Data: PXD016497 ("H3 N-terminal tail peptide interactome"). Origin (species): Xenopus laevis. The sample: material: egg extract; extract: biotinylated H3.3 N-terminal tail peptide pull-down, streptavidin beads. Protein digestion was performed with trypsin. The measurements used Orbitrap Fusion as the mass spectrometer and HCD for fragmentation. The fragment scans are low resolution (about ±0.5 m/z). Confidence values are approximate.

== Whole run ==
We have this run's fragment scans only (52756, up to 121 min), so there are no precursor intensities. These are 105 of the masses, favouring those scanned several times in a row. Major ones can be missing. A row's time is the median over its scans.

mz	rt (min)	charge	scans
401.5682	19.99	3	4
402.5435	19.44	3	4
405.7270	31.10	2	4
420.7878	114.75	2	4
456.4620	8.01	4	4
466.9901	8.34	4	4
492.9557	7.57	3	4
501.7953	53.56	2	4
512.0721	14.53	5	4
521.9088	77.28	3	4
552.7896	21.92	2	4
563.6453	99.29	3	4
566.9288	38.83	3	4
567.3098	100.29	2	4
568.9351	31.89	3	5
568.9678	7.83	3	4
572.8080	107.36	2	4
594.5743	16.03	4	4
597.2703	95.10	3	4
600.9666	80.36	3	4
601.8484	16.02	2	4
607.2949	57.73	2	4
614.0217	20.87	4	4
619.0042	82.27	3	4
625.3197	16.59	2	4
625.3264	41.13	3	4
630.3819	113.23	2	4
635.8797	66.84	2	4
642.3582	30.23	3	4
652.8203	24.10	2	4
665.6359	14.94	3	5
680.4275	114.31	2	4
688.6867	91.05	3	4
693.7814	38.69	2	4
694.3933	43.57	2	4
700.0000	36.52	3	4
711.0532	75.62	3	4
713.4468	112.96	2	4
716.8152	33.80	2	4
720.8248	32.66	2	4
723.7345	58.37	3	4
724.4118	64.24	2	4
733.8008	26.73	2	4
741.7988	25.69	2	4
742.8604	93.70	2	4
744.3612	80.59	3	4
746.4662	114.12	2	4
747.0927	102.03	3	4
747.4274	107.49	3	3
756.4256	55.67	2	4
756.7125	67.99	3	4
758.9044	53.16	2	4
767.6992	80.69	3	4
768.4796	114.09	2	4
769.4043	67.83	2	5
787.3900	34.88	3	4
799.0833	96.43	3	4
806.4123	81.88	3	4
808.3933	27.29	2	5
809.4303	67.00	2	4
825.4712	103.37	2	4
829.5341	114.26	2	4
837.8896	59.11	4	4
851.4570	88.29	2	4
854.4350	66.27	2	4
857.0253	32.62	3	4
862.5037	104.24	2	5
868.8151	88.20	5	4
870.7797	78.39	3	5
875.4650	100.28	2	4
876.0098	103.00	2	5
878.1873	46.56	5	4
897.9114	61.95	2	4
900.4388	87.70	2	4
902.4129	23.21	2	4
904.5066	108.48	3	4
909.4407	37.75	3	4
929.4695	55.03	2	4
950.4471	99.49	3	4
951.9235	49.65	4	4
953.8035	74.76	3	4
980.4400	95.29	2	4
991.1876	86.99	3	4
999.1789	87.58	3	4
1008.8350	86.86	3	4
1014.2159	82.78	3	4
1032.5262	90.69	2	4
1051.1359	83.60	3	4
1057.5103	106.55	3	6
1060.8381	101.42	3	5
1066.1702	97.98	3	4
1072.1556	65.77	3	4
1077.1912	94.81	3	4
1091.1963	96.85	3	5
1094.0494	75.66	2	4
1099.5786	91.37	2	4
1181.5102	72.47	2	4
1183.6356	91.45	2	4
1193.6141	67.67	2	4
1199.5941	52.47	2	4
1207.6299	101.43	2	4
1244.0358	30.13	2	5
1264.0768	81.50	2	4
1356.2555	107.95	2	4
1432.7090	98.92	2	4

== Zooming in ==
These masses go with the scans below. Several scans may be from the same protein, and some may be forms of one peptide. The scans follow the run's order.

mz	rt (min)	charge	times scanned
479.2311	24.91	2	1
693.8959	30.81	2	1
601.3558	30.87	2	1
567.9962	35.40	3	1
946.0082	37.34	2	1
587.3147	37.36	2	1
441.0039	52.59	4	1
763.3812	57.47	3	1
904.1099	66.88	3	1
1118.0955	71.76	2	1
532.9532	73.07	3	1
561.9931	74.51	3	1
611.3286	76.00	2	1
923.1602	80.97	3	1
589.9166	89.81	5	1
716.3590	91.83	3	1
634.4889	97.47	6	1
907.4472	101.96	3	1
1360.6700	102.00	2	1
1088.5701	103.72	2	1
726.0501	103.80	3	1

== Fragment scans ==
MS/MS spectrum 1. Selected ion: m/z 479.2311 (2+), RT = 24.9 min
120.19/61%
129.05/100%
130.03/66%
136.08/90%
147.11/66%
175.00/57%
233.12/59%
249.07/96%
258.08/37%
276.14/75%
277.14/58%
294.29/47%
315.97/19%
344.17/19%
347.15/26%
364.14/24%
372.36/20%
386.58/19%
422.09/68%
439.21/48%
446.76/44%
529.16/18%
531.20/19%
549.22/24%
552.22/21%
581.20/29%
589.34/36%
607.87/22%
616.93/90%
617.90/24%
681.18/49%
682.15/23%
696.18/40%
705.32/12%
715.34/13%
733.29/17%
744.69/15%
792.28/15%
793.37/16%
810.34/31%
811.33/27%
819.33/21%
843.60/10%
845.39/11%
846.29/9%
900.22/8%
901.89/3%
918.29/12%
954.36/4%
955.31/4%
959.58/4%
Peak annotations:
mz,ion
129.05,y1-H2O
249.07,a2
136.08,Imm-Y
276.14,y2
147.11,y1
681.18,y5
439.21,y3
810.34,y6
682.15,y5 isotope
552.22,y4
793.37,b6-H2O or y6-NH3
792.28,y6-H2O
Peptide: FEELYEK, probability 98%

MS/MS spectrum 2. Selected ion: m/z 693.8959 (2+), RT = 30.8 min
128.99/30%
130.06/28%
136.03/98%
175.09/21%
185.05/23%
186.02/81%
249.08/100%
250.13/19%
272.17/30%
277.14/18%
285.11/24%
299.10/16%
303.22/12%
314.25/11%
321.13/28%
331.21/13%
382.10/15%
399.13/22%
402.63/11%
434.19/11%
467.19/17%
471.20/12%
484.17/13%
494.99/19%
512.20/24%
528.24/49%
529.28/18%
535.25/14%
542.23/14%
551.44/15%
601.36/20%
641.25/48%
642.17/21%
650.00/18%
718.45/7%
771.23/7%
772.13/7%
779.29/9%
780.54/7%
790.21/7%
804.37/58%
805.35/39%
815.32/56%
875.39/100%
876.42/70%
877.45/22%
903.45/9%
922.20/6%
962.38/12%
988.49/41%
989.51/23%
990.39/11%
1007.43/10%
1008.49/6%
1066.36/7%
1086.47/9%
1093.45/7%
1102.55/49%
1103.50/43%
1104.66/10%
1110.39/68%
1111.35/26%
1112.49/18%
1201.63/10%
Peak annotations:
mz,ion
875.39,y8
136.03,Imm-Y
186.02,b2
876.42,y8 isotope
804.37,y7
1102.55,y10
528.24,y5
641.25,y6
1103.50,y10 isotope
988.49,y9
805.35,y7 isotope
272.17,y2
321.13,y6^2+
285.11,b3
512.20,b5
989.51,y9 isotope
399.13,b4
642.17,y6 isotope
175.09,y1
601.36,y11^2+
529.28,y5 isotope
382.10,b4-NH3
484.17,a5
471.20,y4
402.63,y7^2+
1201.63,y11
718.45,a7
Peptide: ANVNLAYLGAKPR, probability 99%

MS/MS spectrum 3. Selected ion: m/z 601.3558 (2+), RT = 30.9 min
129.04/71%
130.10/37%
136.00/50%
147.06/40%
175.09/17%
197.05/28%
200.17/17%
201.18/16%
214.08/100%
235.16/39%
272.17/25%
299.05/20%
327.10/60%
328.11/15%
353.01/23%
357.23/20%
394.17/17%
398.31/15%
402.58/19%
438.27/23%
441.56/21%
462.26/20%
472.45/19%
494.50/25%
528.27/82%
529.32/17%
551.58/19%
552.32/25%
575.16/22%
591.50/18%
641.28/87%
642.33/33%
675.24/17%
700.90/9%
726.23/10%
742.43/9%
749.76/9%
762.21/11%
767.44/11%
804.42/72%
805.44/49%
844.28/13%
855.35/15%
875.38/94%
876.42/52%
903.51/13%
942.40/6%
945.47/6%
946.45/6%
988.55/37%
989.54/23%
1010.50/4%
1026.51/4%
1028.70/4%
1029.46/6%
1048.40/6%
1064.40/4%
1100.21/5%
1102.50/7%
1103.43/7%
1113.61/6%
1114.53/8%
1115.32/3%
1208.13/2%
Against scan 2, the neutral mass is about 185.08 Da lighter. The peaks in common include scan 2's y1, y2, y5, y6, y7, y8, y9 and y10. Moved by the same mass: that scan's b4 to 214.08 (b2 here), b5 to 327.10 (b3 here).
Peak annotations:
mz,ion
214.08,b2
875.38,y8
641.28,y6
528.27,y5
804.42,y7
327.10,b3
876.42,y8 isotope
136.00,Imm-Y
988.55,y9
642.33,y6 isotope
197.05,b2-NH3
552.32,y10^2+
272.17,y2
989.54,y9 isotope
438.27,y8^2+
299.05,a3
175.09,y1
529.32,y5 isotope
398.31,b4
1102.50,y10
1010.50,b10-NH3
Peptide: VNLAYLGAKPR, probability 99%

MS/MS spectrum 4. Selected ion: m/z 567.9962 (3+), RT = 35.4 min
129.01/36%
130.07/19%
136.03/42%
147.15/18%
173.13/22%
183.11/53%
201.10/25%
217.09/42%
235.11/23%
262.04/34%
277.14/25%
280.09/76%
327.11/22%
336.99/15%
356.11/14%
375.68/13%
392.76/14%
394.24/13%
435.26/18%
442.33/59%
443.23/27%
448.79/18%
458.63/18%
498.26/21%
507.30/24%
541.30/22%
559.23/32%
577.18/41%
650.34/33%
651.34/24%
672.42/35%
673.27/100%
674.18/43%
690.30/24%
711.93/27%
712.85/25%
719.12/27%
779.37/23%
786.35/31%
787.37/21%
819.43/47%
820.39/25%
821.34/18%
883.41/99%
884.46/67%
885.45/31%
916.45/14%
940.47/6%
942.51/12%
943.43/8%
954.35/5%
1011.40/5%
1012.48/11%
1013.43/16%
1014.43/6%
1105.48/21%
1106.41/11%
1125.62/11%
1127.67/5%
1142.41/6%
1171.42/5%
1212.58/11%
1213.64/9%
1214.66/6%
Peak annotations:
mz,ion
673.27,b7
280.09,b6^2+
674.18,b7 isotope
672.42,y6 or b13^2+
262.04,y2
559.23,b6 or b11^2+
786.35,b8
711.93,b14-H2O^2+
541.30,b6-H2O
458.63,y8^2+
1013.43,b10-NH3
916.45,y8
1012.48,b10-H2O or y9-NH3
1212.58,b12-H2O
1213.64,b12-H2O isotope
1014.43,b10-NH3 isotope
1011.40,y9-H2O
Peptide: LGIGAFNLMLSLLPSR, probability 50%

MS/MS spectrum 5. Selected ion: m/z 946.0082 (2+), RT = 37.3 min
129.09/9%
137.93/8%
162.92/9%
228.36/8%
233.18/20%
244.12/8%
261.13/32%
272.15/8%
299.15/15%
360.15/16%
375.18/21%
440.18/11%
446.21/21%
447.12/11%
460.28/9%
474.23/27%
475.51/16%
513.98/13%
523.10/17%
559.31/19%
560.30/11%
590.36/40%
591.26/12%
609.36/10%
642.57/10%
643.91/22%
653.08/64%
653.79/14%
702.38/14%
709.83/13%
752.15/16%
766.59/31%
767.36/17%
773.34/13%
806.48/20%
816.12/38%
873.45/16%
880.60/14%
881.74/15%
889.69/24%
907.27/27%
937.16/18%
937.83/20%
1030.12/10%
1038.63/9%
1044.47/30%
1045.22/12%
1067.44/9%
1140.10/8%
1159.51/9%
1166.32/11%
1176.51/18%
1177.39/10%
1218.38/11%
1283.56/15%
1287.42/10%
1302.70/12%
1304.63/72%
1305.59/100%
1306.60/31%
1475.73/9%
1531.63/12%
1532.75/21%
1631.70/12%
Peak annotations:
mz,ion
1304.63,y11
653.08,y11^2+
590.36,y5
816.12,y15^2+
261.13,b2
766.59,y14^2+
1044.47,y9
474.23,b5
889.69,y16^2+
643.91,y11-H2O^2+
446.21,a5
233.18,a2
806.48,y7
559.31,a6
937.16,parent-H2O^2+
360.15,b3
1283.56,b12-H2O
880.60,y16-H2O^2+
709.83,y12^2+
591.26,y5 isotope
1531.63,y14
129.09,y1-H2O
1067.44,b10-H2O
1475.73,b14
Peptide: IFVGGLPYHTTDSSLRK, probability 99%

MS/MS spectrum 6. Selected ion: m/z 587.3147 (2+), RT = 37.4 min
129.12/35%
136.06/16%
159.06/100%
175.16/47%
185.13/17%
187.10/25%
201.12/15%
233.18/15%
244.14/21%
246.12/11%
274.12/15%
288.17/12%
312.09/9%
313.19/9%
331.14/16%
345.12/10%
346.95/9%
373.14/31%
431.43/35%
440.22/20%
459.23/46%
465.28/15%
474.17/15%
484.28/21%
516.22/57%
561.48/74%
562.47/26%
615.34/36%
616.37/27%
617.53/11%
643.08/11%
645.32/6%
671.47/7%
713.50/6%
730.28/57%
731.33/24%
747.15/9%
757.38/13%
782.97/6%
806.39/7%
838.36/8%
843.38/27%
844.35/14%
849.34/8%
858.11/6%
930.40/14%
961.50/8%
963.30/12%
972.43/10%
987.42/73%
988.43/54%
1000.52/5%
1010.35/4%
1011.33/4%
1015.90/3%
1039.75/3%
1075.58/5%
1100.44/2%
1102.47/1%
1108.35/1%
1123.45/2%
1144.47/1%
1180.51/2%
Peak annotations:
mz,ion
159.06,a2
987.42,y11
730.28,y8
516.22,y6
988.43,y11 isotope
175.16,y1
459.23,y5
615.34,y7
843.38,y9
187.10,b2
731.33,y8 isotope
244.14,b3
331.14,b4
844.35,y9 isotope
930.40,y10
288.17,y2
345.12,y3
313.19,b4-H2O
Peptide: SVGSLDVGGGGLR, probability 99%

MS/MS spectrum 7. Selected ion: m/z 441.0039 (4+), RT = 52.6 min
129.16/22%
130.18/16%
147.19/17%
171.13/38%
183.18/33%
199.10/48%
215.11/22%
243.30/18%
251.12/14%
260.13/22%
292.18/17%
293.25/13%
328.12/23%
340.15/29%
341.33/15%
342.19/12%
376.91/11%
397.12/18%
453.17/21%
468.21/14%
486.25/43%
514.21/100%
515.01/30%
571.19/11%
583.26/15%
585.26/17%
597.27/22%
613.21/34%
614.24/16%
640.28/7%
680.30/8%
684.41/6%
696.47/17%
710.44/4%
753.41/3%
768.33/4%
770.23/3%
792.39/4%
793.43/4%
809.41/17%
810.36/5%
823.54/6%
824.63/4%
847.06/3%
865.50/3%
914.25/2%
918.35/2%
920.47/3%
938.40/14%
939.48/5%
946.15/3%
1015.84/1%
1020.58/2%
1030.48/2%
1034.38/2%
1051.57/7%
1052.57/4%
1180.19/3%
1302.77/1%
Peak annotations:
mz,ion
514.21,b4
199.10,y3^2+
486.25,a4
613.21,b5
597.27,y5
260.13,y2
397.12,y3
696.47,y6
147.19,y1
809.41,y7
585.26,a5
614.24,b5 isotope
583.26,b10^2+
938.40,y8
468.21,y4
1051.57,y9
823.54,b7
810.36,y7 isotope
939.48,y8 isotope
1052.57,y9 isotope
824.63,b7 isotope
710.44,b6
792.39,y7-NH3
753.41,y13^2+
920.47,y8-H2O
Peptide: VREEVPLELVEAHIK, probability 99%

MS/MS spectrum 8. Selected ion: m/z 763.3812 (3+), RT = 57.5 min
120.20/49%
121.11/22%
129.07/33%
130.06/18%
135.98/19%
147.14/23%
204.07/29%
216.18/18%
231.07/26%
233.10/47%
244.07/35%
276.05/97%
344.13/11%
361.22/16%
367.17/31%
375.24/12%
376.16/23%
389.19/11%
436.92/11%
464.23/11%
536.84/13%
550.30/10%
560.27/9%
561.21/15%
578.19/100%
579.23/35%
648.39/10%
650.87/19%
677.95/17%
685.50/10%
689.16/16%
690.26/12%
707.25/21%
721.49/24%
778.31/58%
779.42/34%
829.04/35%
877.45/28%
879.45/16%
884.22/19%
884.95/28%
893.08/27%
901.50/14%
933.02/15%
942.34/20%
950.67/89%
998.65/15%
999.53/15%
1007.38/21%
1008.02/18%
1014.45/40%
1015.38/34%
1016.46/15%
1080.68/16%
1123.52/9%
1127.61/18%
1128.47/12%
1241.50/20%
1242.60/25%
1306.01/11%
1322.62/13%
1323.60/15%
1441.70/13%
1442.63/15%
Peak annotations:
mz,ion
578.19,y5
276.05,b3
950.67,y17^2+
778.31,y7
120.20,Imm-F
1014.45,y9
579.23,y5 isotope
829.04,y15^2+
779.42,y7 isotope
129.07,b2
367.17,y3
204.07,y2
877.45,y8
893.08,y16^2+
721.49,y13^2+
147.14,y1
1007.38,y18^2+
707.25,y6
1241.50,y11
135.98,Imm-Y
1127.61,y10
677.95,y12^2+
1080.68,y19^2+
361.22,a4
561.21,y5-NH3
1442.63,y13 isotope
1441.70,y13
1128.47,y10 isotope
464.23,y4-NH3
389.19,b4
560.27,y5-H2O
Peptide: GAFIDQSQSLNIHVAEPNYGK, probability 99%

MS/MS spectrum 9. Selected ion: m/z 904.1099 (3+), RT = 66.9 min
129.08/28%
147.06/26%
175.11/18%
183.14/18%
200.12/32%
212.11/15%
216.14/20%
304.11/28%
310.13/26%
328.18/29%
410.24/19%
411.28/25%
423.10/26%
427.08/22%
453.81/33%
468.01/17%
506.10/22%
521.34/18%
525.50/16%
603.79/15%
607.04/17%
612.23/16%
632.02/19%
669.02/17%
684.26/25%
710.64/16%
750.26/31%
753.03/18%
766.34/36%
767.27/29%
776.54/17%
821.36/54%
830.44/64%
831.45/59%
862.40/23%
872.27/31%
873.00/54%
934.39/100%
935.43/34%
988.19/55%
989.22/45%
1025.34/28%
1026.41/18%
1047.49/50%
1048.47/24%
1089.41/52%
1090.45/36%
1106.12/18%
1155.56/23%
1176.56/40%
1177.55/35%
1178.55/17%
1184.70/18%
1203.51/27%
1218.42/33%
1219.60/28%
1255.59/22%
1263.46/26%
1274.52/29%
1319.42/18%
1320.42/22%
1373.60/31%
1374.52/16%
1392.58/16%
Peak annotations:
mz,ion
934.39,b8
830.44,y6
821.36,b7
1089.41,y9
1047.49,b9
1176.56,b10
1090.45,y9 isotope
1177.55,b10 isotope
935.43,b8 isotope
1218.42,y10
200.12,b2
1373.60,b12-H2O
750.26,b6
328.18,b3
1219.60,y10 isotope
129.08,y1-H2O
1263.46,b11
147.06,y1
423.10,y3
310.13,y2
411.28,b7^2+
1048.47,b9 isotope
862.40,b15^2+
427.08,b4
1320.42,y22^2+
1319.42,y11
468.01,b8^2+
1374.52,b12-H2O isotope
212.11,y3^2+
Peptide: AQQVWHAIIESQTETGTPYM[Oxidation]LYK, probability 99%

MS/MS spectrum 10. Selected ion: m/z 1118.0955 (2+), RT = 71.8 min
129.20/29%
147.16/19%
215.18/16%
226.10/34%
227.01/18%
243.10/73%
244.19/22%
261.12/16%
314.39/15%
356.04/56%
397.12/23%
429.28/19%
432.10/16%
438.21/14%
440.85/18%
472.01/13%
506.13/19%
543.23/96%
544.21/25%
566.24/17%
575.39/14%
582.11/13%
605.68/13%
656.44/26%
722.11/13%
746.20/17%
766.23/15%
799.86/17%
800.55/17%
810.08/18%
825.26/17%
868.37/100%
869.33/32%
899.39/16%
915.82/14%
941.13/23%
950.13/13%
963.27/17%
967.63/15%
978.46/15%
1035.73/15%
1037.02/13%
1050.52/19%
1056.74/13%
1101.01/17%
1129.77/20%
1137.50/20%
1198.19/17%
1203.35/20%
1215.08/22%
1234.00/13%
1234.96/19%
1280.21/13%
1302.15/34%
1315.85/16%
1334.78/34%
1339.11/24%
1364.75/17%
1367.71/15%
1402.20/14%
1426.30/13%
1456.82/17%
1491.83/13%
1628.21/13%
Peak annotations:
mz,ion
868.37,y8
543.23,y5
243.10,b2
356.04,b3
226.10,b2-NH3
869.33,y8 isotope
129.20,y1-H2O
656.44,y6
544.21,y5 isotope
429.28,y4-NH3
147.16,y1
825.26,b8
215.18,a2
967.63,y9
Peptide: NQIIANNGSIQNVPDIPADLK isolated at M+1, probability 90%

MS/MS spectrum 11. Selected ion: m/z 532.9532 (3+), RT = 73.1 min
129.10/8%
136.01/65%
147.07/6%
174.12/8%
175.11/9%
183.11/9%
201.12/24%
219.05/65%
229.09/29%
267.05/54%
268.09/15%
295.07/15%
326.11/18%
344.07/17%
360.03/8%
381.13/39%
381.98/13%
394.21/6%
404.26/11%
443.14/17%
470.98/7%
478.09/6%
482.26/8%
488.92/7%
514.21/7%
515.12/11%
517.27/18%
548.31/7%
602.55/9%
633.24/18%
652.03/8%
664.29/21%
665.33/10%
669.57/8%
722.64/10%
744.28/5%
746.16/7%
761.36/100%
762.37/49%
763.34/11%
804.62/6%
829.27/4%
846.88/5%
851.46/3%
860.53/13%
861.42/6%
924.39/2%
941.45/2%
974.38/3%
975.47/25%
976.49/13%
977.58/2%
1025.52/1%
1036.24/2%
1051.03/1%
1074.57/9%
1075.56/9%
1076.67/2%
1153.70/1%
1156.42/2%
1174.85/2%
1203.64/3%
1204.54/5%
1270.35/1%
Peak annotations:
mz,ion
761.36,y6
136.01,Imm-Y
267.05,a2
762.37,y6 isotope
381.13,y6^2+
975.47,y8
664.29,y5
326.11,y8^3+
517.27,y4
295.07,b2
976.49,y8 isotope
860.53,y7
404.26,y3
665.33,y5 isotope
1074.57,y9
602.55,y10^2+
360.03,b6-H2O^2+
652.03,y11^2+
129.10,y1-H2O
147.07,y1
861.42,y7 isotope
394.21,b3
744.28,y6-NH3
1203.64,y10
Peptide: YMVEVDVPFLTRK, probability 99%

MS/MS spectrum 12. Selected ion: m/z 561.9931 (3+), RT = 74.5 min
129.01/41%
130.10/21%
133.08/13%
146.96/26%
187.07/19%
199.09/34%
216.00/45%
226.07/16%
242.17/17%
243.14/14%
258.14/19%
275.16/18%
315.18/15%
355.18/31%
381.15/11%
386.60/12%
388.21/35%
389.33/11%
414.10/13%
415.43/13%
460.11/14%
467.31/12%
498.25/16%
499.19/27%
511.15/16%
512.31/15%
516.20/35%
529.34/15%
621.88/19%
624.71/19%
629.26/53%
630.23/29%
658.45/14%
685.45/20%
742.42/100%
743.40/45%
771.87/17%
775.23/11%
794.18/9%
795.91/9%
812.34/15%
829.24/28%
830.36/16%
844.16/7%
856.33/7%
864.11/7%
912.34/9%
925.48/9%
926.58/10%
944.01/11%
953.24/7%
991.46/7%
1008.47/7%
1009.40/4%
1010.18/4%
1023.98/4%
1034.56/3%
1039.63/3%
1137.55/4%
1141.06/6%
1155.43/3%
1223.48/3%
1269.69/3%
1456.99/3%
Peak annotations:
mz,ion
742.42,y6
629.26,y5
743.40,y6 isotope
216.00,b2
129.01,y1-H2O
516.20,y4
388.21,y3
829.24,b8
499.19,y4-NH3
146.96,y1
685.45,y12^2+
275.16,y2
511.15,b5-H2O
498.25,y4-H2O
830.36,b8 isotope
529.34,b5
315.18,y5^2+ or b3
415.43,b8^2+
386.60,b7^2+
389.33,y3 isotope
1137.55,y10-H2O
1155.43,y10
Peptide: TNVTLENGILIQLQK, probability 99%

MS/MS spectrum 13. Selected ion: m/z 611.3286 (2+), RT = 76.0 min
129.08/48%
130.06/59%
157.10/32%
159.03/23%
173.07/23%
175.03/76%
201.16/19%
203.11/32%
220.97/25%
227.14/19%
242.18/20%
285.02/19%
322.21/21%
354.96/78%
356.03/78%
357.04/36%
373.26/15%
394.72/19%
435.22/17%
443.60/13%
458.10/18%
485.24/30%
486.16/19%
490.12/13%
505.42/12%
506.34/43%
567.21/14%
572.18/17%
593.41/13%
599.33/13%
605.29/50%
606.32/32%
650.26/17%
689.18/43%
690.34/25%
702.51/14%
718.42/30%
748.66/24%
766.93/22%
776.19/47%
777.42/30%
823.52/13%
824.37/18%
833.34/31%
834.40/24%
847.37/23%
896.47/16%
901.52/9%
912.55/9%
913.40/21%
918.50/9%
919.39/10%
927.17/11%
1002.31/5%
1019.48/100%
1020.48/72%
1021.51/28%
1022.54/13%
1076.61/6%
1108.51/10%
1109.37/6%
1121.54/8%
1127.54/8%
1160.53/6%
Peak annotations:
mz,ion
1019.48,y9
175.03,y1 or a2
1020.48,y9 isotope
605.29,y5
506.34,y4
203.11,b2
157.10,y1-H2O
833.34,y7
718.42,y6
322.21,y2
435.22,y3
1002.31,y9-NH3
Peptide: TTGEDIVALFR, probability 99%

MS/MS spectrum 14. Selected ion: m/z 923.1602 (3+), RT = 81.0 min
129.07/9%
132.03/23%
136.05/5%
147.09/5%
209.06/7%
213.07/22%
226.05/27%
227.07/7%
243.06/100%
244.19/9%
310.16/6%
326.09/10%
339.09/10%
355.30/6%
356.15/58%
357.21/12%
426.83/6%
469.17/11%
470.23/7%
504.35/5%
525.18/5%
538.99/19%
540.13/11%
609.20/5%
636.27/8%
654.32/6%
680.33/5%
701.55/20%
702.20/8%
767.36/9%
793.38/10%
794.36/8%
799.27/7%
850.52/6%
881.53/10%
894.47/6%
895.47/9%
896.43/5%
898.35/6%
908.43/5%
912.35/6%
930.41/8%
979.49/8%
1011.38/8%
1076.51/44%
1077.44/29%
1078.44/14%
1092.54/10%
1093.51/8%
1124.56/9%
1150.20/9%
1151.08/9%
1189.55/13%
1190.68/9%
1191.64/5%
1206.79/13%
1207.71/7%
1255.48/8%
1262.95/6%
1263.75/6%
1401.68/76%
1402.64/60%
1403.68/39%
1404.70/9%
Peak annotations:
mz,ion
243.06,b2
1401.68,y12
1402.64,y12 isotope
356.15,b3
1076.51,y9
1077.44,y9 isotope
701.55,y12^2+
538.99,y14^3+ or y9^2+
1206.79,y22^2+
1189.55,y10
357.21,b3 isotope
469.17,b4
793.38,y6
339.09,b3-NH3
129.07,y1-H2O
1150.20,y21^2+
1190.68,y10 isotope
767.36,y21^3+
895.47,b17^2+ or b9-NH3
930.41,b18^2+
636.27,b6-H2O
979.49,y8
1262.95,y23^2+
912.35,b9
310.16,y2
654.32,b6
908.43,y7
147.09,y1
680.33,y5
136.05,Imm-Y
Peptide: NQIIANNGSIQNVPDIPADLKELYK, probability 99%

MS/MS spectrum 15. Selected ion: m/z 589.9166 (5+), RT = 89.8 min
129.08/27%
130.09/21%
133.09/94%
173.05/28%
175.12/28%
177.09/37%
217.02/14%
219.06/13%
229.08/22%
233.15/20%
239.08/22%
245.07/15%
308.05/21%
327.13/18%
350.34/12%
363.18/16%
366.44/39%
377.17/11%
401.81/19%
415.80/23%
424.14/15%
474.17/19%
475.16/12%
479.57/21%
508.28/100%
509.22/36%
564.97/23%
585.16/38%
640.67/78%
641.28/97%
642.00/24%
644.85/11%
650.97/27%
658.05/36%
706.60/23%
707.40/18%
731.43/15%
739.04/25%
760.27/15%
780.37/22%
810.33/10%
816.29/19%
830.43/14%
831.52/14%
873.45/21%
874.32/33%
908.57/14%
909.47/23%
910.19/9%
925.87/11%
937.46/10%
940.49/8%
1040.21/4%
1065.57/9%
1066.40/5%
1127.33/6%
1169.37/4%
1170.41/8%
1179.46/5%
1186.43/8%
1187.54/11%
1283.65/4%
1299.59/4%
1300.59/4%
Peak annotations:
mz,ion
508.28,b10^2+
366.44,b7^2+
658.05,b13^2+
129.08,y1-H2O
739.04,y19^3+
415.80,b8^2+
564.97,b11^2+
780.37,y12^2+
873.45,y14^2+
816.29,y13^2+
474.17,y4-H2O
363.18,y3
731.43,b7
830.43,b8
1186.43,y9
940.49,b9-H2O
1127.33,y20-H2O^2+
1169.37,y9-NH3
1299.59,y10
1300.59,y10 isotope
Peptide: HRPIGIGVQGLADAFILMRYPFESEK isolated at M+1, probability 90%

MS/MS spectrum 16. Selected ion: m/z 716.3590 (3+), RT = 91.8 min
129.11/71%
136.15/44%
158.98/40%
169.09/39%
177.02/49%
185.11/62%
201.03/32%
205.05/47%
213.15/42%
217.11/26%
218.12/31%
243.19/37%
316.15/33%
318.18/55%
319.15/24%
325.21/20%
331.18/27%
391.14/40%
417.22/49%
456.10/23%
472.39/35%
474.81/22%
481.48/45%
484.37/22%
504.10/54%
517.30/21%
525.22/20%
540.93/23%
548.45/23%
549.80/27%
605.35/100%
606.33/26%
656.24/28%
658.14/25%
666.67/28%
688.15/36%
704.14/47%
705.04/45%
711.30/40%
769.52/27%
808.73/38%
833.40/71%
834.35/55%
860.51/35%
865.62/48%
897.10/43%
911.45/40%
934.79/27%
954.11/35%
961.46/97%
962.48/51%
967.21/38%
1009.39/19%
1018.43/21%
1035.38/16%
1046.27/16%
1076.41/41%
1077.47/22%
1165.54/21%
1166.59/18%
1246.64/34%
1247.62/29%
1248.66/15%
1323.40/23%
Peak annotations:
mz,ion
605.35,y5
961.46,y8
833.40,y7
504.10,y4
962.48,y8 isotope
417.22,y7^2+
391.14,y3
711.30,b7
911.45,b9
316.15,b3
201.03,b2
606.33,y5 isotope
658.14,b13^2+
1165.54,y10
1166.59,y10 isotope
Peptide: AEDPVQAISAGFQEVTISER, probability 99%

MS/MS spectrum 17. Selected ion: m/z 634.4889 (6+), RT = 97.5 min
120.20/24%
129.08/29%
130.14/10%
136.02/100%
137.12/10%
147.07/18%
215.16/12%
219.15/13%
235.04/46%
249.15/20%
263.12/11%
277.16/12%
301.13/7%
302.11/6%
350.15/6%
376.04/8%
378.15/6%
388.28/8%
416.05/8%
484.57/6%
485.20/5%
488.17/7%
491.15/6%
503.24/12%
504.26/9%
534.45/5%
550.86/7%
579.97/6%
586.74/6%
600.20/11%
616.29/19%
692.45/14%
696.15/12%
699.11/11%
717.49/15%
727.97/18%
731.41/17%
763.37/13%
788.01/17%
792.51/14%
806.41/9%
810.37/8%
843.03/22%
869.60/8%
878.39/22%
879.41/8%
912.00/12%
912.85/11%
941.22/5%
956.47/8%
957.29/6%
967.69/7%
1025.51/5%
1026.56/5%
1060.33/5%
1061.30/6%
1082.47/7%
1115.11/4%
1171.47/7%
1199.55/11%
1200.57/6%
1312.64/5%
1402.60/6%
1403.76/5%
Peak annotations:
mz,ion
136.02,Imm-Y
235.04,a2
129.08,y1-H2O or y2-H2O^2+
120.20,Imm-F
878.39,y7
616.29,y5
147.07,y1
731.41,b14^2+
788.01,b15^2+
763.37,y6
912.00,y14^2+
503.24,y4
263.12,b2
869.60,b16^2+
879.41,y7 isotope
388.28,y3
488.17,b4-H2O
378.15,b3
586.74,b11^2+
350.15,a3
1402.60,y11
1025.51,y8
485.20,y4-H2O
1403.76,y11 isotope
Peptide: YVDQGGNKRPGAFAIYLEPWHYDVFDFLDLKK, probability 99%

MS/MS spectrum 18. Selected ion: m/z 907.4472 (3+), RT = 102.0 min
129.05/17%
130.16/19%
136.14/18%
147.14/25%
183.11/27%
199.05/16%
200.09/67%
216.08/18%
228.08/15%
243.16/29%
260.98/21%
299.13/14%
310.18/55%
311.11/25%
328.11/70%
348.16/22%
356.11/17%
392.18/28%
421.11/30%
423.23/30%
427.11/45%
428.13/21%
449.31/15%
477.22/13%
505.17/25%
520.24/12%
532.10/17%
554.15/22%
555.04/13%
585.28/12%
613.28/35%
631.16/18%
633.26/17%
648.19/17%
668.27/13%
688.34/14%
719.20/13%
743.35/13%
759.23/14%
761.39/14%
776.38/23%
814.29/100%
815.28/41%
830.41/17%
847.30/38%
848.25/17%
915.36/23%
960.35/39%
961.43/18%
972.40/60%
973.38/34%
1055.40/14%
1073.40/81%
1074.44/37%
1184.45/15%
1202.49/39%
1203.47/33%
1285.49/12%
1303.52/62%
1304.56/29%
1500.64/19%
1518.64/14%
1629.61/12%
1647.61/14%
Peak annotations:
mz,ion
814.29,y6
1073.40,y9
328.11,b3
200.09,b2
1303.52,y11
972.40,y8
310.18,y2
427.11,b4
815.28,y6 isotope
960.35,b8
1202.49,y10 or b10
847.30,b7
1074.44,y9 isotope
613.28,b5
973.38,y8 isotope
423.23,y3
1304.56,y11 isotope
147.14,y1
915.36,y7
776.38,b6
554.15,y4
1500.64,b13-H2O or y13-H2O
961.43,b8 isotope
129.05,y1-H2O
848.25,b7 isotope
1184.45,y10-H2O or b10-H2O
1647.61,y14 or b14
1518.64,y13 or b13
1055.40,y9-H2O or b9-H2O
759.23,b6-NH3
1629.61,y14-H2O or b14-H2O
1285.49,y11-H2O
Peptide: AQQVWYAIIESQTETGTPYMLYK, probability 99%

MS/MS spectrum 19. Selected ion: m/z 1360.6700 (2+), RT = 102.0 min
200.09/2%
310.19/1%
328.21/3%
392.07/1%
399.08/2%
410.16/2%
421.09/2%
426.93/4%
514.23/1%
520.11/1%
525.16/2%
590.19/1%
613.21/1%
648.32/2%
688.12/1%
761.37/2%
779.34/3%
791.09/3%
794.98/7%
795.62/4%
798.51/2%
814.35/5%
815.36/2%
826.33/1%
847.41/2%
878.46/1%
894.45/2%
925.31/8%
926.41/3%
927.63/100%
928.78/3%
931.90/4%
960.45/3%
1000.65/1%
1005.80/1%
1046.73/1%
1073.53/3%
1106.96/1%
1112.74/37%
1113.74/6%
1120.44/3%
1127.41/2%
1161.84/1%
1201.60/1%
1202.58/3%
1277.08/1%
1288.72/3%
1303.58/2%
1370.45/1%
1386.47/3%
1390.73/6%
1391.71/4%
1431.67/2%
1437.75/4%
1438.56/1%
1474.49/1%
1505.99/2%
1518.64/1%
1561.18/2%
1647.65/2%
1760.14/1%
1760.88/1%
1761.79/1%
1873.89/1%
The same neutral mass as scan 18, at another charge and at about the same time. Shared peaks include scan 18's b2, b3, b7, b8, y6 and y11.
Peak annotations:
mz,ion
814.35,y6
328.21,b3
960.45,b8
200.09,b2
847.41,b7
1431.67,y12
1303.58,y11
410.16,b4-NH3
815.36,y6 isotope
Peptide: AQQVWYAIIESQTETGTPYMLYK, probability 90%

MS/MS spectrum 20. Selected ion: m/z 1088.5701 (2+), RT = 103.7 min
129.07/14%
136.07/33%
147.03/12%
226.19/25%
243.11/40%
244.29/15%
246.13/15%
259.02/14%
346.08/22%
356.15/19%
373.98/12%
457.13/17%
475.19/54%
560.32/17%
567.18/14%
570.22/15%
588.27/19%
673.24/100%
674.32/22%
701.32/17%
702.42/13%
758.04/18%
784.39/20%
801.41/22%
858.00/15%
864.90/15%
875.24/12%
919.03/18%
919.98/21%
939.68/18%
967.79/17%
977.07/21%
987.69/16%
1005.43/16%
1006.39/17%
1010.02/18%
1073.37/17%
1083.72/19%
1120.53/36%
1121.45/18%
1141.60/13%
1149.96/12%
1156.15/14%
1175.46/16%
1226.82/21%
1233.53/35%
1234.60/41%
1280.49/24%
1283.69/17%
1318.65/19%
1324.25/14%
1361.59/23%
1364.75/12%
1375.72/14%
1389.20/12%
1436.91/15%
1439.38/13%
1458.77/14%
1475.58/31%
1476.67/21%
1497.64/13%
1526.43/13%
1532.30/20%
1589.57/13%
Peak annotations:
mz,ion
673.24,y6
475.19,y4 or b4
1120.53,y10
1233.53,y11
1475.58,y13
1361.59,y12
801.41,y7
674.32,y6 isotope
346.08,b3
1476.67,y13 isotope
784.39,y7-NH3
356.15,y3-H2O
588.27,b5
1121.45,y10 isotope
560.32,a5
457.13,b4-H2O or y4-H2O
701.32,b6
1005.43,y9
246.13,y2
570.22,b5-H2O
1375.72,b12
129.07,y1-H2O
373.98,y3
147.03,y1
Peptide: TMLELLNQLDGFQPTTQVK, probability 99%

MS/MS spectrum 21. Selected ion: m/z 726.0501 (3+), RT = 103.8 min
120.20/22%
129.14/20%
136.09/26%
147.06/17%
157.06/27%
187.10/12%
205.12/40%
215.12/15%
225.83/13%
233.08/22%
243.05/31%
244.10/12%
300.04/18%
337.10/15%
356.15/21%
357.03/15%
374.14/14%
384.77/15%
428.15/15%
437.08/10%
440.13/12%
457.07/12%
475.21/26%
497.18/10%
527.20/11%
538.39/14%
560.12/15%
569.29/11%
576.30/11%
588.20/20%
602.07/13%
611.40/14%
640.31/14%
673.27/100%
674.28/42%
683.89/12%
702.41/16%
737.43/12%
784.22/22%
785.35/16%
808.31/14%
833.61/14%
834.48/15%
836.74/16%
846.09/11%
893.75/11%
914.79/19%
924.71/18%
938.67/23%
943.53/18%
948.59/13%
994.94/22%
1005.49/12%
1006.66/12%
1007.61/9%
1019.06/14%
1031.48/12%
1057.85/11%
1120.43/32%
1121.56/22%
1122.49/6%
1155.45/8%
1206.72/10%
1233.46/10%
Same neutral mass as scan 20, in a different charge state and at about the same time. The peaks in common include that scan's b5, y1, y3, y6, y9, y10 and y11.
Peak annotations:
mz,ion
673.27,y6
674.28,y6 isotope
205.12,a2
1120.43,y10
475.21,y4 or b4
233.08,b2
1121.56,y10 isotope
356.15,y3-H2O
588.20,b5
943.53,b8
147.06,y1
215.12,b2-H2O
337.10,y6^2+
374.14,y3
948.59,y8
1006.66,b18-H2O^2+
1005.49,y9
576.30,y5
1233.46,y11
Peptide: TMLELLNQLDGFQPTTQVK, probability 99%

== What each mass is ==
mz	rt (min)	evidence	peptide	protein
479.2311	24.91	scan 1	FEELYEK	rrm1.S
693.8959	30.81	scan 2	ANVNLAYLGAKPR	rbm24-a (or a close relative)
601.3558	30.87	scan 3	VNLAYLGAKPR	rbm24-a (or a close relative)
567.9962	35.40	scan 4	LGIGAFNLMLSLLPSR (uncertain)	ttc39b, if the peptide is right
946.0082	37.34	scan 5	IFVGGLPYHTTDSSLRK	rbm24-a (or a close relative)
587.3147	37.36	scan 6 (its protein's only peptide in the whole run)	SVGSLDVGGGGLR	phrf1.S (rests on one peptide)
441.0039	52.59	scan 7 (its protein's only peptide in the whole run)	VREEVPLELVEAHIK	smarcc1.L (rests on one peptide)
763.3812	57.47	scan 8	GAFIDQSQSLNIHVAEPNYGK	rrm1.S
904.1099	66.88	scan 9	AQQVWHAIIESQTETGTPYM[Oxidation]LYK	a variant or close relative of rrm1.S
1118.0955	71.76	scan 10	NQIIANNGSIQNVPDIPADLK isolated at M+1	rrm1.S
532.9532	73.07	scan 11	YMVEVDVPFLTRK	MGC82636 protein (Q6GPT0)
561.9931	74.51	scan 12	TNVTLENGILIQLQK	MGC82636 protein (Q6GPT0)
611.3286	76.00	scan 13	TTGEDIVALFR	ttc39b
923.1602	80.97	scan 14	NQIIANNGSIQNVPDIPADLKELYK	rrm1.S
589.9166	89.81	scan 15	HRPIGIGVQGLADAFILMRYPFESEK isolated at M+1	rrm1.S
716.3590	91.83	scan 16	AEDPVQAISAGFQEVTISER	Piwi-like protein 1 (A0A974DSV2)
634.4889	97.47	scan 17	YVDQGGNKRPGAFAIYLEPWHYDVFDFLDLKK	a variant or close relative of rrm1.S
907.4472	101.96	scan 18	AQQVWYAIIESQTETGTPYMLYK	rrm1.S
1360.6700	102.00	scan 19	AQQVWYAIIESQTETGTPYMLYK	rrm1.S
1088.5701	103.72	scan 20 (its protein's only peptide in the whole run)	TMLELLNQLDGFQPTTQVK	psmc3-b (rests on one peptide)
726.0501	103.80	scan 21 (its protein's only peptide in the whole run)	TMLELLNQLDGFQPTTQVK	psmc3-b (rests on one peptide)

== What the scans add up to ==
- Scans 1, 8, 9, 10, 14, 15, 17, 18 and 19: 8 peptides of Ribonucleoside-diphosphate reductase (rrm1.S, A0A8J1MGU0) or of its close relatives.
- Scans 2, 3 and 5: 3 peptides of RNA-binding protein 24-A (rbm24-a, Q6GQD3). These scans cover residues 13-29 and 81-93 of its 225 residues. Each could also come from a close relative.
- Scans 11 and 12: 2 peptides of MGC82636 protein (MGC82636, Q6GPT0). These scans cover residues 21-33 and 84-98 of its 135 residues.